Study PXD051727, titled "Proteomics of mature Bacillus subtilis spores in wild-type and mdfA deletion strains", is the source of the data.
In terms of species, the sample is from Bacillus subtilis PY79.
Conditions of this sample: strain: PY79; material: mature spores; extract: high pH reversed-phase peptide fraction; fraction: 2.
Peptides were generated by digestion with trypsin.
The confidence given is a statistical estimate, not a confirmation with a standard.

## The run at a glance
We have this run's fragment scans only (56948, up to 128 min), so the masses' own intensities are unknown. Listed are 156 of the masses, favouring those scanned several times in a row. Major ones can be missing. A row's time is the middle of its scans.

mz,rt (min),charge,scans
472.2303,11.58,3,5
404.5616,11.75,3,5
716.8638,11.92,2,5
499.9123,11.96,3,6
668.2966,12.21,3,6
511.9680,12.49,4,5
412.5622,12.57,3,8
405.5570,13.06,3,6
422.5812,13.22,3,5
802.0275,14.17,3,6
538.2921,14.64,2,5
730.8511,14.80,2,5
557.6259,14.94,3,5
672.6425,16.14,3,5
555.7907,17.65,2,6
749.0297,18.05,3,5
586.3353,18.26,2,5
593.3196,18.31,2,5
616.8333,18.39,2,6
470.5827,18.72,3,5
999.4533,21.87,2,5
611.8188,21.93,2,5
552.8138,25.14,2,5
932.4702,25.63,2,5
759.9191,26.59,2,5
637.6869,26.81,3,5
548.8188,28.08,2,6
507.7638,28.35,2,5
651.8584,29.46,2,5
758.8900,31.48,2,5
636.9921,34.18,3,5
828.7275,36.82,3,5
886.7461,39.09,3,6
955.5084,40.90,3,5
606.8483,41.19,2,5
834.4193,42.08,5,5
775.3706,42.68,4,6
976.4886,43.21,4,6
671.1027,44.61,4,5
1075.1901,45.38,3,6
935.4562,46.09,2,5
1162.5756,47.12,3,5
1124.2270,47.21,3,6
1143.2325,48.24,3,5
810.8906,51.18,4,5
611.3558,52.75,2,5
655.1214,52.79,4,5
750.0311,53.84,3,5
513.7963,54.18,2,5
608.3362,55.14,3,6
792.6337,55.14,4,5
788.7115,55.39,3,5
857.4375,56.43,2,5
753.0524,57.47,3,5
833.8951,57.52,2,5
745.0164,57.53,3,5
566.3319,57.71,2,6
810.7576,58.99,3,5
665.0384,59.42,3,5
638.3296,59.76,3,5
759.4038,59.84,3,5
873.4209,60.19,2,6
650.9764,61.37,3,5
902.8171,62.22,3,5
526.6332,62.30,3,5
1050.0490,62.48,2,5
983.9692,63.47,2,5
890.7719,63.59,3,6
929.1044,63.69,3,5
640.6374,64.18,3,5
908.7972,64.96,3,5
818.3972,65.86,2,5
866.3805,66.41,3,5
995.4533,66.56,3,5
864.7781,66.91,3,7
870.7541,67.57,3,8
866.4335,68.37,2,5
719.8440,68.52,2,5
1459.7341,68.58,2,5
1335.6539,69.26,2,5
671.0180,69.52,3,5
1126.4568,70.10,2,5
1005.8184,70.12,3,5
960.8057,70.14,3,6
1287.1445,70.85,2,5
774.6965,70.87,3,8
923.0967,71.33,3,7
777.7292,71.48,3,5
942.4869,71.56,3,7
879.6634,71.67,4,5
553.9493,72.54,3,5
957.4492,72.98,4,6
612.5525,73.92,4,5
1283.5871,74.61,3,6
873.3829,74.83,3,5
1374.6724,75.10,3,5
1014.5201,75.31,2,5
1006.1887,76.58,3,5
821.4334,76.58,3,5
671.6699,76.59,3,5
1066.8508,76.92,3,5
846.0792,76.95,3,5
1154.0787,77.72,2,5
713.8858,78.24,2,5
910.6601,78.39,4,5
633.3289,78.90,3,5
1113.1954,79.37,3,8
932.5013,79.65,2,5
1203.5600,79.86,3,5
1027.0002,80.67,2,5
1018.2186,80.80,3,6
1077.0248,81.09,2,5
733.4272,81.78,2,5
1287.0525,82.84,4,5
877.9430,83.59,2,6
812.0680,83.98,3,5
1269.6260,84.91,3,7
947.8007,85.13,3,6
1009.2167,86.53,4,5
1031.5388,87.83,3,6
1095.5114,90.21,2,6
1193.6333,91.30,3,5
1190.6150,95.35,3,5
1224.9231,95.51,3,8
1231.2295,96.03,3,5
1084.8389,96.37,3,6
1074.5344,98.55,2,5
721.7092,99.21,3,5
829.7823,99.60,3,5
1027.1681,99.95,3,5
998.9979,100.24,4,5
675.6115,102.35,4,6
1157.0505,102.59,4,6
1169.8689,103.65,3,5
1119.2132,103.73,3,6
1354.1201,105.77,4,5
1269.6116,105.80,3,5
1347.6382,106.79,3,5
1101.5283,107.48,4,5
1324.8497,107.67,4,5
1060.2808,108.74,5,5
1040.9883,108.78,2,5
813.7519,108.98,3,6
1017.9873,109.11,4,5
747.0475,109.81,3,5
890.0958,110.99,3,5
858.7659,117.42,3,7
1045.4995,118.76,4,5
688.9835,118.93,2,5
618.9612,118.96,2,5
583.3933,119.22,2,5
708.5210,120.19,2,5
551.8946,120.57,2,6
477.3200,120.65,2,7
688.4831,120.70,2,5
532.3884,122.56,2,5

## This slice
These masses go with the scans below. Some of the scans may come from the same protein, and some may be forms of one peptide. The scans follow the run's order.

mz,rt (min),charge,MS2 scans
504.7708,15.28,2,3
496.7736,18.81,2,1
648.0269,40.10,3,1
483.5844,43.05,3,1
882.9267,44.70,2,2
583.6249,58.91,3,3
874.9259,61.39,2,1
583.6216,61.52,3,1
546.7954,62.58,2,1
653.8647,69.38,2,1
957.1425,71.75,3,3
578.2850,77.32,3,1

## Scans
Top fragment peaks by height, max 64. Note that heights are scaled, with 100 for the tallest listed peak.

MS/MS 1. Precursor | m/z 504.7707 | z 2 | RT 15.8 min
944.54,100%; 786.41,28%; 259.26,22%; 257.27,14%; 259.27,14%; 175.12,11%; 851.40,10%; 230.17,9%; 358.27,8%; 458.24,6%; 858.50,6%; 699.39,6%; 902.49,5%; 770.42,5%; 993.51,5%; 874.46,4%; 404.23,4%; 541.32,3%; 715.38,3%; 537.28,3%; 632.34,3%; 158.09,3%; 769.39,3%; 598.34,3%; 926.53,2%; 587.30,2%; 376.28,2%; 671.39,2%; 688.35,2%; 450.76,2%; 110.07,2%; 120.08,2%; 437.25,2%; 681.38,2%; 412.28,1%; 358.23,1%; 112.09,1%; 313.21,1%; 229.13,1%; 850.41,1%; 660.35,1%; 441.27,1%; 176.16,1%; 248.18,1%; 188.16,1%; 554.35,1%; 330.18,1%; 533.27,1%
Peptide matches:
1) (+229.16)-M(+15.99)VEGTAR (90%)
Protein: Large ribosomal subunit protein uL11 (rplK, Q06796)
Peak identities: y1 (175.12), cleaved tag (230.17), b5-64 (699.39), b6-64 (770.42), y4 (404.23), b3-64 (541.32), y6 (632.34), y1-17 (158.09), b4-64 (598.34), b3-18 (587.30), b2-64 (412.28), immonium R-17 (112.09), y2-17 (229.13), y3-17 (330.18), y5 (533.27)

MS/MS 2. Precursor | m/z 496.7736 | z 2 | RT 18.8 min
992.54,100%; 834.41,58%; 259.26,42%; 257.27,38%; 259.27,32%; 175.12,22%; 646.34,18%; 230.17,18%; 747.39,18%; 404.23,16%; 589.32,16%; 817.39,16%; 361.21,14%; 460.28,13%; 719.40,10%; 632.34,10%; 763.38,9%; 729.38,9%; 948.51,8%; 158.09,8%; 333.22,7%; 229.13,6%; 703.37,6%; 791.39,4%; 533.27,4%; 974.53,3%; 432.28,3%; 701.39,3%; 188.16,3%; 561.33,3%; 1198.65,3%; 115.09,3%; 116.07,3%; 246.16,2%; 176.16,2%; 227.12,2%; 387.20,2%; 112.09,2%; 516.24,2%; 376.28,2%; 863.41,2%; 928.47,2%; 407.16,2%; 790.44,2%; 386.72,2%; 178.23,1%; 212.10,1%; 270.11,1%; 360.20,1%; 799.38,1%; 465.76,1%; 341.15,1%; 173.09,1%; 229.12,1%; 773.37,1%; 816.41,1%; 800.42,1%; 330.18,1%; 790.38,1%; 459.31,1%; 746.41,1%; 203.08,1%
Compared with scan 1, this peptide measures about 15.99 Da lighter. Recurring here: scan 1's y1, y4, y5 and y6.
Peptide matches:
1) (+229.16)-MVEGTAR (99%)
Protein: Large ribosomal subunit protein uL11 (rplK, Q06796)
Peak identities: precursor (992.54), y1 (175.12), b4 (646.34), cleaved tag (230.17), b5 (747.39), y4 (404.23), b3 (589.32), b1 (361.21), b2 (460.28), a5 (719.40), y6 (632.34), b5-18 (729.38), y1-17 (158.09), a1 (333.22), y2-17 (229.13), y5 (533.27), a2 (432.28), a3 (561.33), y2 (246.16), y4-17 (387.20), immonium R-17 (112.09), y5-17 (516.24), b6-18 (800.42), y3-17 (330.18)

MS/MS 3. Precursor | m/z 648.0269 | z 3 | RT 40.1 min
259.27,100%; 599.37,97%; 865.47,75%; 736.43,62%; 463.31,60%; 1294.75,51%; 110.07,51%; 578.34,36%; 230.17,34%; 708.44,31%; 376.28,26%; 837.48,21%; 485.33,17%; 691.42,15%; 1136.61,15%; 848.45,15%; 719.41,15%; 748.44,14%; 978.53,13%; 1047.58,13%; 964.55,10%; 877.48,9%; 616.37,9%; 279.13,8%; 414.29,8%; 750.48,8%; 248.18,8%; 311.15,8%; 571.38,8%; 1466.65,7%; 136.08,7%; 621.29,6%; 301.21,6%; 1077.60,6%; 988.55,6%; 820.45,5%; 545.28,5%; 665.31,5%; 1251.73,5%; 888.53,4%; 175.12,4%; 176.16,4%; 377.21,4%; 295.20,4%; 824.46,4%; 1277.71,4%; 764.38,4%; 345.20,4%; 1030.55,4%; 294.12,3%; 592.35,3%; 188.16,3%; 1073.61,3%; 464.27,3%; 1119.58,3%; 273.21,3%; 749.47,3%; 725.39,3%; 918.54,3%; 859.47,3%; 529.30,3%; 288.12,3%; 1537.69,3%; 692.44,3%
Peptide matches:
1) (+229.16)-AIANHEVTEGIN(+0.98)SK(+229.16) (99%)
Protein: Uncharacterized HTH-type transcriptional regulator YvdT (yvdT, O07001)
Peak identities: b4 (599.37), b6 (865.47), b5 (736.43), y2 (463.31), immonium H (110.07), y3 (578.34), cleaved tag (230.17), a5 (708.44), y1 (376.28), a6 (837.48), b3 (485.33), y4 (691.42), b6-17 (848.45), b5-17 (719.41), y5 (748.44), y7 (978.53), b8-18 (1047.58), b7 (964.55), y6 (877.48), b2 (414.29), a4 (571.38), b1 (301.21), y8 (1077.60), a1 (273.21), y6-18 (859.47), int TEG (288.12)

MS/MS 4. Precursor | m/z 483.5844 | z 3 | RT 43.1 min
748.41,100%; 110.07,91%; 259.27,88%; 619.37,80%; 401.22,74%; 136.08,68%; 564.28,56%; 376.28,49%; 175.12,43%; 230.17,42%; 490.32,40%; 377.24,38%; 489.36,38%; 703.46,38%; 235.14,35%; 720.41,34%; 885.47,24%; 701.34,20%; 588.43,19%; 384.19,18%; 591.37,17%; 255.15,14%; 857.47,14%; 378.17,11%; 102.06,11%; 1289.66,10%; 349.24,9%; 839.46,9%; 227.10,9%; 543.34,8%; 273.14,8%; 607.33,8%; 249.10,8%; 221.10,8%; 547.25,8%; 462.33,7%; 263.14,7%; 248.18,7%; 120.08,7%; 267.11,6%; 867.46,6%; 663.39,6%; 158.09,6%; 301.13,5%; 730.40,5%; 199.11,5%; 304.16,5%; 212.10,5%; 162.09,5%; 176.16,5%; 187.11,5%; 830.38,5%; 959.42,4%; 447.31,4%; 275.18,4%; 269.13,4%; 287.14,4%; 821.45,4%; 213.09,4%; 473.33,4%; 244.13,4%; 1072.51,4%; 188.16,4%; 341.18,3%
Peptide matches:
1) (+229.16)-FLEEHYPER (99%)
Protein: Ribosome biogenesis GTPase A (rbgA, O31743)
Peak identities: b4 (748.41), immonium H (110.07), b3 (619.37), y3 (401.22), immonium Y (136.08), y4 (564.28), y1 (175.12), cleaved tag (230.17), b2 (490.32), b1 (377.24), a4 (720.41), b5 (885.47), y5 (701.34), y3-17 (384.19), a3 (591.37), a5 (857.47), immonium E (102.06), a1 (349.24), int PE (227.10), int HY-28 (273.14), int EH-18 (249.10), y4-17 (547.25), a2 (462.33), immonium F (120.08), int EH (267.11), b5-18 (867.46), y1-17 (158.09), int HY (301.13), b4-18 (730.40), int PE-28 (199.11), y2 (304.16), y6 (830.38), y7 (959.42), y2-17 (287.14), y8 (1072.51)

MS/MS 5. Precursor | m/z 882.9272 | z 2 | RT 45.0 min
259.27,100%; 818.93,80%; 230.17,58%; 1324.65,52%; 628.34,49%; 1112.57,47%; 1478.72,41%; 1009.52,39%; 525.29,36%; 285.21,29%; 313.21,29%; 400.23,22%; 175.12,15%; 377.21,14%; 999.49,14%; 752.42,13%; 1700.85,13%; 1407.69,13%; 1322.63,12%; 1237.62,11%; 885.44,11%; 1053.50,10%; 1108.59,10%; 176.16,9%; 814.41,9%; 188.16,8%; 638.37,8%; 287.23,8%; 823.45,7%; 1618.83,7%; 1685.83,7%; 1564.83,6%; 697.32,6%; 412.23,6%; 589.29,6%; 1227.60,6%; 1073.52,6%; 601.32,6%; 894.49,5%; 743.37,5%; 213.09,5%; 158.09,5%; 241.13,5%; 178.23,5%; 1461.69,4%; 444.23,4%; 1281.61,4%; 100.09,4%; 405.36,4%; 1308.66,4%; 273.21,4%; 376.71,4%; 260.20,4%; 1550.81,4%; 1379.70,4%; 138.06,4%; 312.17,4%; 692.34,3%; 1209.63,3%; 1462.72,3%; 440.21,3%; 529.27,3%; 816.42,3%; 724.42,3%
Peptide matches:
1) (+229.16)-M(+15.99)PDLNAADVEAAM(+15.99)R (90%)
Protein: Large ribosomal subunit protein uL11 (rplK, Q06796)
Peak identities: cleaved tag (230.17), y13-64 (1324.65), y6-64 (628.34), y11-64 (1112.57), b8-64 (1009.52), b3-64 (525.29), y4-64 (400.23), y1 (175.12), b1 (377.21), y10-64 (999.49), b5-64 (752.42), b10-64 (1237.62), y9-64 (885.44), b9-64 (1108.59), y8-64 (814.41), b4-64 (638.37), b6-64 (823.45), b3 (589.29), y12-64 (1227.60), b8 (1073.52), b7-64 (894.49), y7-64 (743.37), y1-17 (158.09), b11-64 (1308.66), b12-64 (1379.70), y6 (692.34), y5-64 (529.27), b5 (816.42)

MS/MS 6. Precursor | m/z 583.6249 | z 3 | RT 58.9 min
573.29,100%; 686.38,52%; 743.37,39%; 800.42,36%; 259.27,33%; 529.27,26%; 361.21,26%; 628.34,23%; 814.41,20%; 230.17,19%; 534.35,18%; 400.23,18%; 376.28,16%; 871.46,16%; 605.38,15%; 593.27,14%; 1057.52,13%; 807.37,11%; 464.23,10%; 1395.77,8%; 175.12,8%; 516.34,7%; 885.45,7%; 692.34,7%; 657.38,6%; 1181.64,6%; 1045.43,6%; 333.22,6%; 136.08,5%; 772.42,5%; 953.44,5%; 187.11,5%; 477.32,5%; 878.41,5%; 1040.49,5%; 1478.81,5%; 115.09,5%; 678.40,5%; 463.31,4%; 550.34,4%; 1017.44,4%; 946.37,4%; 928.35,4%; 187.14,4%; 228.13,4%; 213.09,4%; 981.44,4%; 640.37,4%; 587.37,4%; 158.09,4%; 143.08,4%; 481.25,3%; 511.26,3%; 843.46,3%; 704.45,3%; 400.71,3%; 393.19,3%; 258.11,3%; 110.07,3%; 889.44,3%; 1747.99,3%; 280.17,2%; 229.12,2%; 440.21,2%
Compared with scan 5, the neutral mass is about 15.99 Da lighter. The peaks in common include that scan's y1 and y6. Shifted by that mass: scan 5's b1 to 361.21, b3 to 573.29, b5 to 800.42, b8 to 1057.52.
Peptide matches:
1) (+229.16)-MPDLNAADVEAAM(+15.99)R (90%)
Protein: Large ribosomal subunit protein uL11 (rplK, Q06796)
Peak identities: b3 (573.29), b4 (686.38), y7-64 (743.37), b5 (800.42), y5-64 (529.27), b1 (361.21), y6-64 (628.34), y8-64 (814.41), cleaved tag (230.17), y4-64 (400.23), b6 (871.46), y5 (593.27), b8 (1057.52), y7 (807.37), y4 (464.23), y1 (175.12), y9-64 (885.45), y6 (692.34), a1 (333.22), a5 (772.42), y8 (878.41), b8-17 (1040.49), int AA-28 (115.09), int LN (228.13), int PD (213.09), y1-17 (158.09), int AA (143.08), a6 (843.46), y3 (393.19), int AAD (258.11), int DL (229.12), int PDLN (440.21)

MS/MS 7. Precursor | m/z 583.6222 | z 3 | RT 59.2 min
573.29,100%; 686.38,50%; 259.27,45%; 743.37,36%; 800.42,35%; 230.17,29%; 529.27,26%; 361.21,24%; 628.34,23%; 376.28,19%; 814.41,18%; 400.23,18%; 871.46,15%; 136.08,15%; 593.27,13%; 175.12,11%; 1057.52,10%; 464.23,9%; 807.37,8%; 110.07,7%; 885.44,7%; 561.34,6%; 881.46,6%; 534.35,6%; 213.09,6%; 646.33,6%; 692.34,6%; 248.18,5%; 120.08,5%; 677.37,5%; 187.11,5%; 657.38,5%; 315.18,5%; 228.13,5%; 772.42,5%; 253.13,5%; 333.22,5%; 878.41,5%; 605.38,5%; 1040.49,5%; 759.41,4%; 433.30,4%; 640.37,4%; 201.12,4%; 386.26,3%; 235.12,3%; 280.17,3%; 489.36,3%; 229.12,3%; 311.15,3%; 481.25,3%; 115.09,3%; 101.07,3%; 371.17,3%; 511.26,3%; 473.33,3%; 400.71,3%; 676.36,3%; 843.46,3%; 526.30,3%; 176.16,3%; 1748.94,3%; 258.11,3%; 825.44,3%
The same precursor as scan 6 and at about the same time. Recurring here: scan 6's b6, b8, y1, y4, y5, y6, y7 and y8.
Peptide matches:
1) (+229.16)-MPDLNAADVEAAM(+15.99)R (99%)
Protein: Large ribosomal subunit protein uL11 (rplK, Q06796)
Peak identities: b3 (573.29), b4 (686.38), y7-64 (743.37), b5 (800.42), cleaved tag (230.17), y5-64 (529.27), b1 (361.21), y6-64 (628.34), y8-64 (814.41), y4-64 (400.23), b6 (871.46), y5 (593.27), y1 (175.12), b8 (1057.52), y4 (464.23), y7 (807.37), y9-64 (885.44), int PD (213.09), y6 (692.34), int LN (228.13), a5 (772.42), a1 (333.22), y8 (878.41), b8-17 (1040.49), int DL-28 (201.12), int DL (229.12), a6 (843.46), int AAD (258.11)

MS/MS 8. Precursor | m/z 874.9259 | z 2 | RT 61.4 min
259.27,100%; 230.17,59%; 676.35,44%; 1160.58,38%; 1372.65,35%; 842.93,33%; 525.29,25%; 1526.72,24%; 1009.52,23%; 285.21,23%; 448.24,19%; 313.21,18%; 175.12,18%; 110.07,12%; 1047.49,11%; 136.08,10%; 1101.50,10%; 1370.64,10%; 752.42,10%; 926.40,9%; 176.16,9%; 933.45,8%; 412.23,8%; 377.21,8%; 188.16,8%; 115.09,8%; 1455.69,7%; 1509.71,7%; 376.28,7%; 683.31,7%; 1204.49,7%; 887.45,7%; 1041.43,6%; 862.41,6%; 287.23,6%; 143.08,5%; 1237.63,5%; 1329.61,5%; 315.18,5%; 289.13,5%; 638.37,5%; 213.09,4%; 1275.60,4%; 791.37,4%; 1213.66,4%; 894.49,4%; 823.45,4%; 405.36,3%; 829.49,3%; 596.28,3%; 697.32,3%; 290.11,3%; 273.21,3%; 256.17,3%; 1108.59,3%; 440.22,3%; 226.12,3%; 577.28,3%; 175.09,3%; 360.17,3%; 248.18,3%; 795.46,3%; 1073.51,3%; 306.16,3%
Compared with scan 5, the neutral mass is about 16.00 Da lighter. The peaks in common include scan 5's b1, b8 and y1. Shifted by that mass: scan 5's y6 to 676.35.
Peptide matches:
1) (+229.16)-M(+15.99)PDLNAADVEAAMR (99%)
Protein: Large ribosomal subunit protein uL11 (rplK, Q06796)
Peak identities: cleaved tag (230.17), y6 (676.35), y11 (1160.58), b11 (1372.65), precursor-64^2 (842.93), b3-64 (525.29), b8-64 (1009.52), y4 (448.24), y1 (175.12), y10 (1047.49), b5-64 (752.42), y9 (933.45), b1 (377.21), b6 (887.45), y8 (862.41), b10-64 (1237.63), y2-17 (289.13), b4-64 (638.37), y12 (1275.60), y7 (791.37), b7-64 (894.49), b6-64 (823.45), b9-64 (1108.59), int PDLN (440.22), y5 (577.28), y3-17 (360.17), b8 (1073.51), y2 (306.16)

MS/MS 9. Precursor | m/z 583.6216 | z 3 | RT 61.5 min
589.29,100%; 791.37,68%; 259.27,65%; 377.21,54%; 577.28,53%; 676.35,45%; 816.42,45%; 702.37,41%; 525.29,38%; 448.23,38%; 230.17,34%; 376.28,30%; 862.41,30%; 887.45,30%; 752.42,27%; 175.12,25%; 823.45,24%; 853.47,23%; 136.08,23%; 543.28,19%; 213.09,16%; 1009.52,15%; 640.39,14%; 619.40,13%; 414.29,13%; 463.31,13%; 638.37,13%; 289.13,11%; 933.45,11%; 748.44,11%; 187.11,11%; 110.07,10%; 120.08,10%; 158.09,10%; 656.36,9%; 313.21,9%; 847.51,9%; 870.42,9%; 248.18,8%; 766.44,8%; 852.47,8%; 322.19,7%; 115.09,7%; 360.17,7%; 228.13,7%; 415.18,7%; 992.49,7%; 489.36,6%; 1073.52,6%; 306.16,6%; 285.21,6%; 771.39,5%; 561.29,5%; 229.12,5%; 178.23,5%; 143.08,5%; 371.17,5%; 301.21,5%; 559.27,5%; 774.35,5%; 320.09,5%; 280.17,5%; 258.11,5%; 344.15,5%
The same neutral mass as scan 8, in a different charge state and at about the same time. Recurring here: scan 8's y1, y2, y4, y5, y6, y7, y8 and y9.
Peptide matches:
1) (+229.16)-M(+15.99)PDLNAADVEAAMR (99%)
Protein: Large ribosomal subunit protein uL11 (rplK, Q06796)
Peak identities: b3 (589.29), y7 (791.37), b1 (377.21), y5 (577.28), y6 (676.35), b5 (816.42), b4 (702.37), b3-64 (525.29), y4 (448.23), cleaved tag (230.17), y8 (862.41), b6 (887.45), b5-64 (752.42), y1 (175.12), b6-64 (823.45), int PD (213.09), b8-64 (1009.52), b4-64 (638.37), y2-17 (289.13), y9 (933.45), y1-17 (158.09), b6-17 (870.42), int AA-28 (115.09), y3-17 (360.17), int LN (228.13), int ADVE (415.18), b8 (1073.52), y2 (306.16), a3 (561.29), int DL (229.12), int AA (143.08), y5-18 (559.27), y7-17 (774.35), int AAD (258.11), int DVE (344.15)

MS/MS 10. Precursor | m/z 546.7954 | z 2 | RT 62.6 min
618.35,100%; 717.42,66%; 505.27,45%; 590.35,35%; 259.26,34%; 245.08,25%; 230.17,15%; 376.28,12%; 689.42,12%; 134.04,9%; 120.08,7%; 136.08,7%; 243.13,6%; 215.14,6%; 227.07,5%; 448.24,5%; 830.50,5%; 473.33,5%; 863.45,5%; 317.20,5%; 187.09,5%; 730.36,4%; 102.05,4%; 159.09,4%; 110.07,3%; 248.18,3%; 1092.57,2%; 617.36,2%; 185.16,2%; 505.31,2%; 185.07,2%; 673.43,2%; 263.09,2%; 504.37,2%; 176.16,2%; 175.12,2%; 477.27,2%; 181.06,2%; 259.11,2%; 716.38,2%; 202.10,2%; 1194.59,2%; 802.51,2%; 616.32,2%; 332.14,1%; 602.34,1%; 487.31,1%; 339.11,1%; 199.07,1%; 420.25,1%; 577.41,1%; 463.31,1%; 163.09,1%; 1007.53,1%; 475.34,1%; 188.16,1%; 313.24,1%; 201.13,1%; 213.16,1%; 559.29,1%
Peptide matches:
1) (+229.16)-SMGIVIED (99%)
Protein: Large ribosomal subunit protein uL11 (rplK, Q06796)
Peak identities: b4 (618.35), b5 (717.42), b3 (505.27), a4 (590.35), y2-18 (245.08), cleaved tag (230.17), a5 (689.42), y1 (134.04), int IE (243.13), int IE-28 (215.14), b2 (448.24), b6 (830.50), b1 (317.20), immonium E (102.05), int IV-28 (185.16), y2 (263.09), a3 (477.27), a6 (802.51), a2 (420.25), int IV (213.16)

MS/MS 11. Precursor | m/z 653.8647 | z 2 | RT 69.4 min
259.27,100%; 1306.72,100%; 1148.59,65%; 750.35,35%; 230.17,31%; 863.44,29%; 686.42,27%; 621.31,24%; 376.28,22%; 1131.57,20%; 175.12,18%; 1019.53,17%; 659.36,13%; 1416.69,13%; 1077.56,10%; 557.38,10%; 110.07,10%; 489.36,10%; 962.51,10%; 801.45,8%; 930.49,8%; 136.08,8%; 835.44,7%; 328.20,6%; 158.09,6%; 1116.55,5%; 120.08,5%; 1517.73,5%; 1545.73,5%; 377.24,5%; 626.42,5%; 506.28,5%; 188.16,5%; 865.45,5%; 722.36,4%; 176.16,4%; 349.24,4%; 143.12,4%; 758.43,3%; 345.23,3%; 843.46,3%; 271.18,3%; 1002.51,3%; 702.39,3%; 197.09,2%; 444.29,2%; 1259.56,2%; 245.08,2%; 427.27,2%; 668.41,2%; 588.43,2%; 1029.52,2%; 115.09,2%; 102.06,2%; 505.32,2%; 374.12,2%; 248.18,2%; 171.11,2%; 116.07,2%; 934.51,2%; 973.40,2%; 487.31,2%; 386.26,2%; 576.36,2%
Peptide matches:
1) (+229.16)-FEDELVGLR (99%)
Protein: Ribosome biogenesis GTPase A (rbgA, O31743)
Peak identities: precursor (1306.72), b4 (750.35), cleaved tag (230.17), b5 (863.44), y6 (686.42), b3 (621.31), y1 (175.12), b7 (1019.53), y5 (557.38), b6 (962.51), y7 (801.45), y8 (930.49), a5 (835.44), y3-17 (328.20), y1-17 (158.09), immonium F (120.08), b1 (377.24), b2 (506.28), a4 (722.36), a1 (349.24), y3 (345.23), y2-17 (271.18), y4 (444.29), y4-17 (427.27), y6-18 (668.41), immonium E (102.06), int EDE (374.12), a6 (934.51)

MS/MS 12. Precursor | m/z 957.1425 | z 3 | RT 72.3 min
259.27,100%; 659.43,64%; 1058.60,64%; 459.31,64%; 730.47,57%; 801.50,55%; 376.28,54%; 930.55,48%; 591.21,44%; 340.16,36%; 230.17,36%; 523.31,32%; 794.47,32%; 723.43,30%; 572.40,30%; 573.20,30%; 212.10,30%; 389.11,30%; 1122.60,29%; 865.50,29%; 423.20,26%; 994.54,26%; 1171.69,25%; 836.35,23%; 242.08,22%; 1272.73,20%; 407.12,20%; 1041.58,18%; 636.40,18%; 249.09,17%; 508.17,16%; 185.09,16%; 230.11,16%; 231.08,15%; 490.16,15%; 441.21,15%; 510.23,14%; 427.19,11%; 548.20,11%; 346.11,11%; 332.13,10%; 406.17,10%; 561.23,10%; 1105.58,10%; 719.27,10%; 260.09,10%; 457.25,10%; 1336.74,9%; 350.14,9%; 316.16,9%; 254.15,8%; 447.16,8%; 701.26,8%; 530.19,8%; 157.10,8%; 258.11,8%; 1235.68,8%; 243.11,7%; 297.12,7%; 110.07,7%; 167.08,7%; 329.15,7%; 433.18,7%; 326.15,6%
Peptide matches: not identified

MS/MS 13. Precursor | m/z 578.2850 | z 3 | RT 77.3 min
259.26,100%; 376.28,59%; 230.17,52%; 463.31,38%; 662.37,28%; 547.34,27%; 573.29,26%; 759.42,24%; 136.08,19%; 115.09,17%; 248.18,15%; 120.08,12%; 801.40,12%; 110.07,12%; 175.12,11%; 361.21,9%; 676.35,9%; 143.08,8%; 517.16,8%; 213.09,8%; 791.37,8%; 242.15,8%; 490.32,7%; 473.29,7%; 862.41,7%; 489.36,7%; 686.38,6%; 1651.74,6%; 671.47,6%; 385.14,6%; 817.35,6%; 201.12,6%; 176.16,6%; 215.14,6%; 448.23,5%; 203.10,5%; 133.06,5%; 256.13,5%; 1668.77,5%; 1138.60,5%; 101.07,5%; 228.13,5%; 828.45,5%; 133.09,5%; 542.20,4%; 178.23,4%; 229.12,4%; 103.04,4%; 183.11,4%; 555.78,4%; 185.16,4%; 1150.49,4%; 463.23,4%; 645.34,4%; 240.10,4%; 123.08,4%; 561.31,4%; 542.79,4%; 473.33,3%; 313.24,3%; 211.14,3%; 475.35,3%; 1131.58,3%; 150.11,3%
Compared with scan 8, the neutral mass is about 16.00 Da lighter. Recurring here: that scan's y1, y4, y6, y7 and y8. Shifted by that mass: that scan's b1 to 361.21.
Peptide matches:
1) (+229.16)-MPDLNAADVEAAMR (90%)
Protein: Large ribosomal subunit protein uL11 (rplK, Q06796)
Peak identities: cleaved tag (230.17), b3 (573.29), y1 (175.12), b1 (361.21), y6 (676.35), y7 (791.37), y8 (862.41), b4 (686.38), y4 (448.23)

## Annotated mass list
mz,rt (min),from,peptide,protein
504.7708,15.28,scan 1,(+229.16)-M(+15.99)VEGTAR,rplK
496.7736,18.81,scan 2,(+229.16)-MVEGTAR,rplK
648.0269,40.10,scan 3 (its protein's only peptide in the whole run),(+229.16)-AIANHEVTEGIN(+0.98)SK(+229.16),yvdT (rests on one peptide)
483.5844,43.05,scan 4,(+229.16)-FLEEHYPER,rbgA
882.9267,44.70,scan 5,(+229.16)-M(+15.99)PDLNAADVEAAM(+15.99)R,rplK
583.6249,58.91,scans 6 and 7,(+229.16)-MPDLNAADVEAAM(+15.99)R,rplK
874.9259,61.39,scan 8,(+229.16)-M(+15.99)PDLNAADVEAAMR,rplK
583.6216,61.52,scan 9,(+229.16)-M(+15.99)PDLNAADVEAAMR,rplK
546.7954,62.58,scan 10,(+229.16)-SMGIVIED,rplK
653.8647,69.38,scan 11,(+229.16)-FEDELVGLR,rbgA
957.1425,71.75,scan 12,unassigned,-
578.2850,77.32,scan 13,(+229.16)-MPDLNAADVEAAMR,rplK

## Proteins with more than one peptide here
- Scans 1, 2, 5, 6, 7, 8, 9, 10 and 13: 3 peptides of Large ribosomal subunit protein uL11 (rplK, Q06796). These scans cover residues 113-141 of its 141 residues.
- Scans 4 and 11: 2 peptides of Ribosome biogenesis GTPase A (rbgA, O31743). These scans cover residues 180-188 and 212-220 of its 282 residues.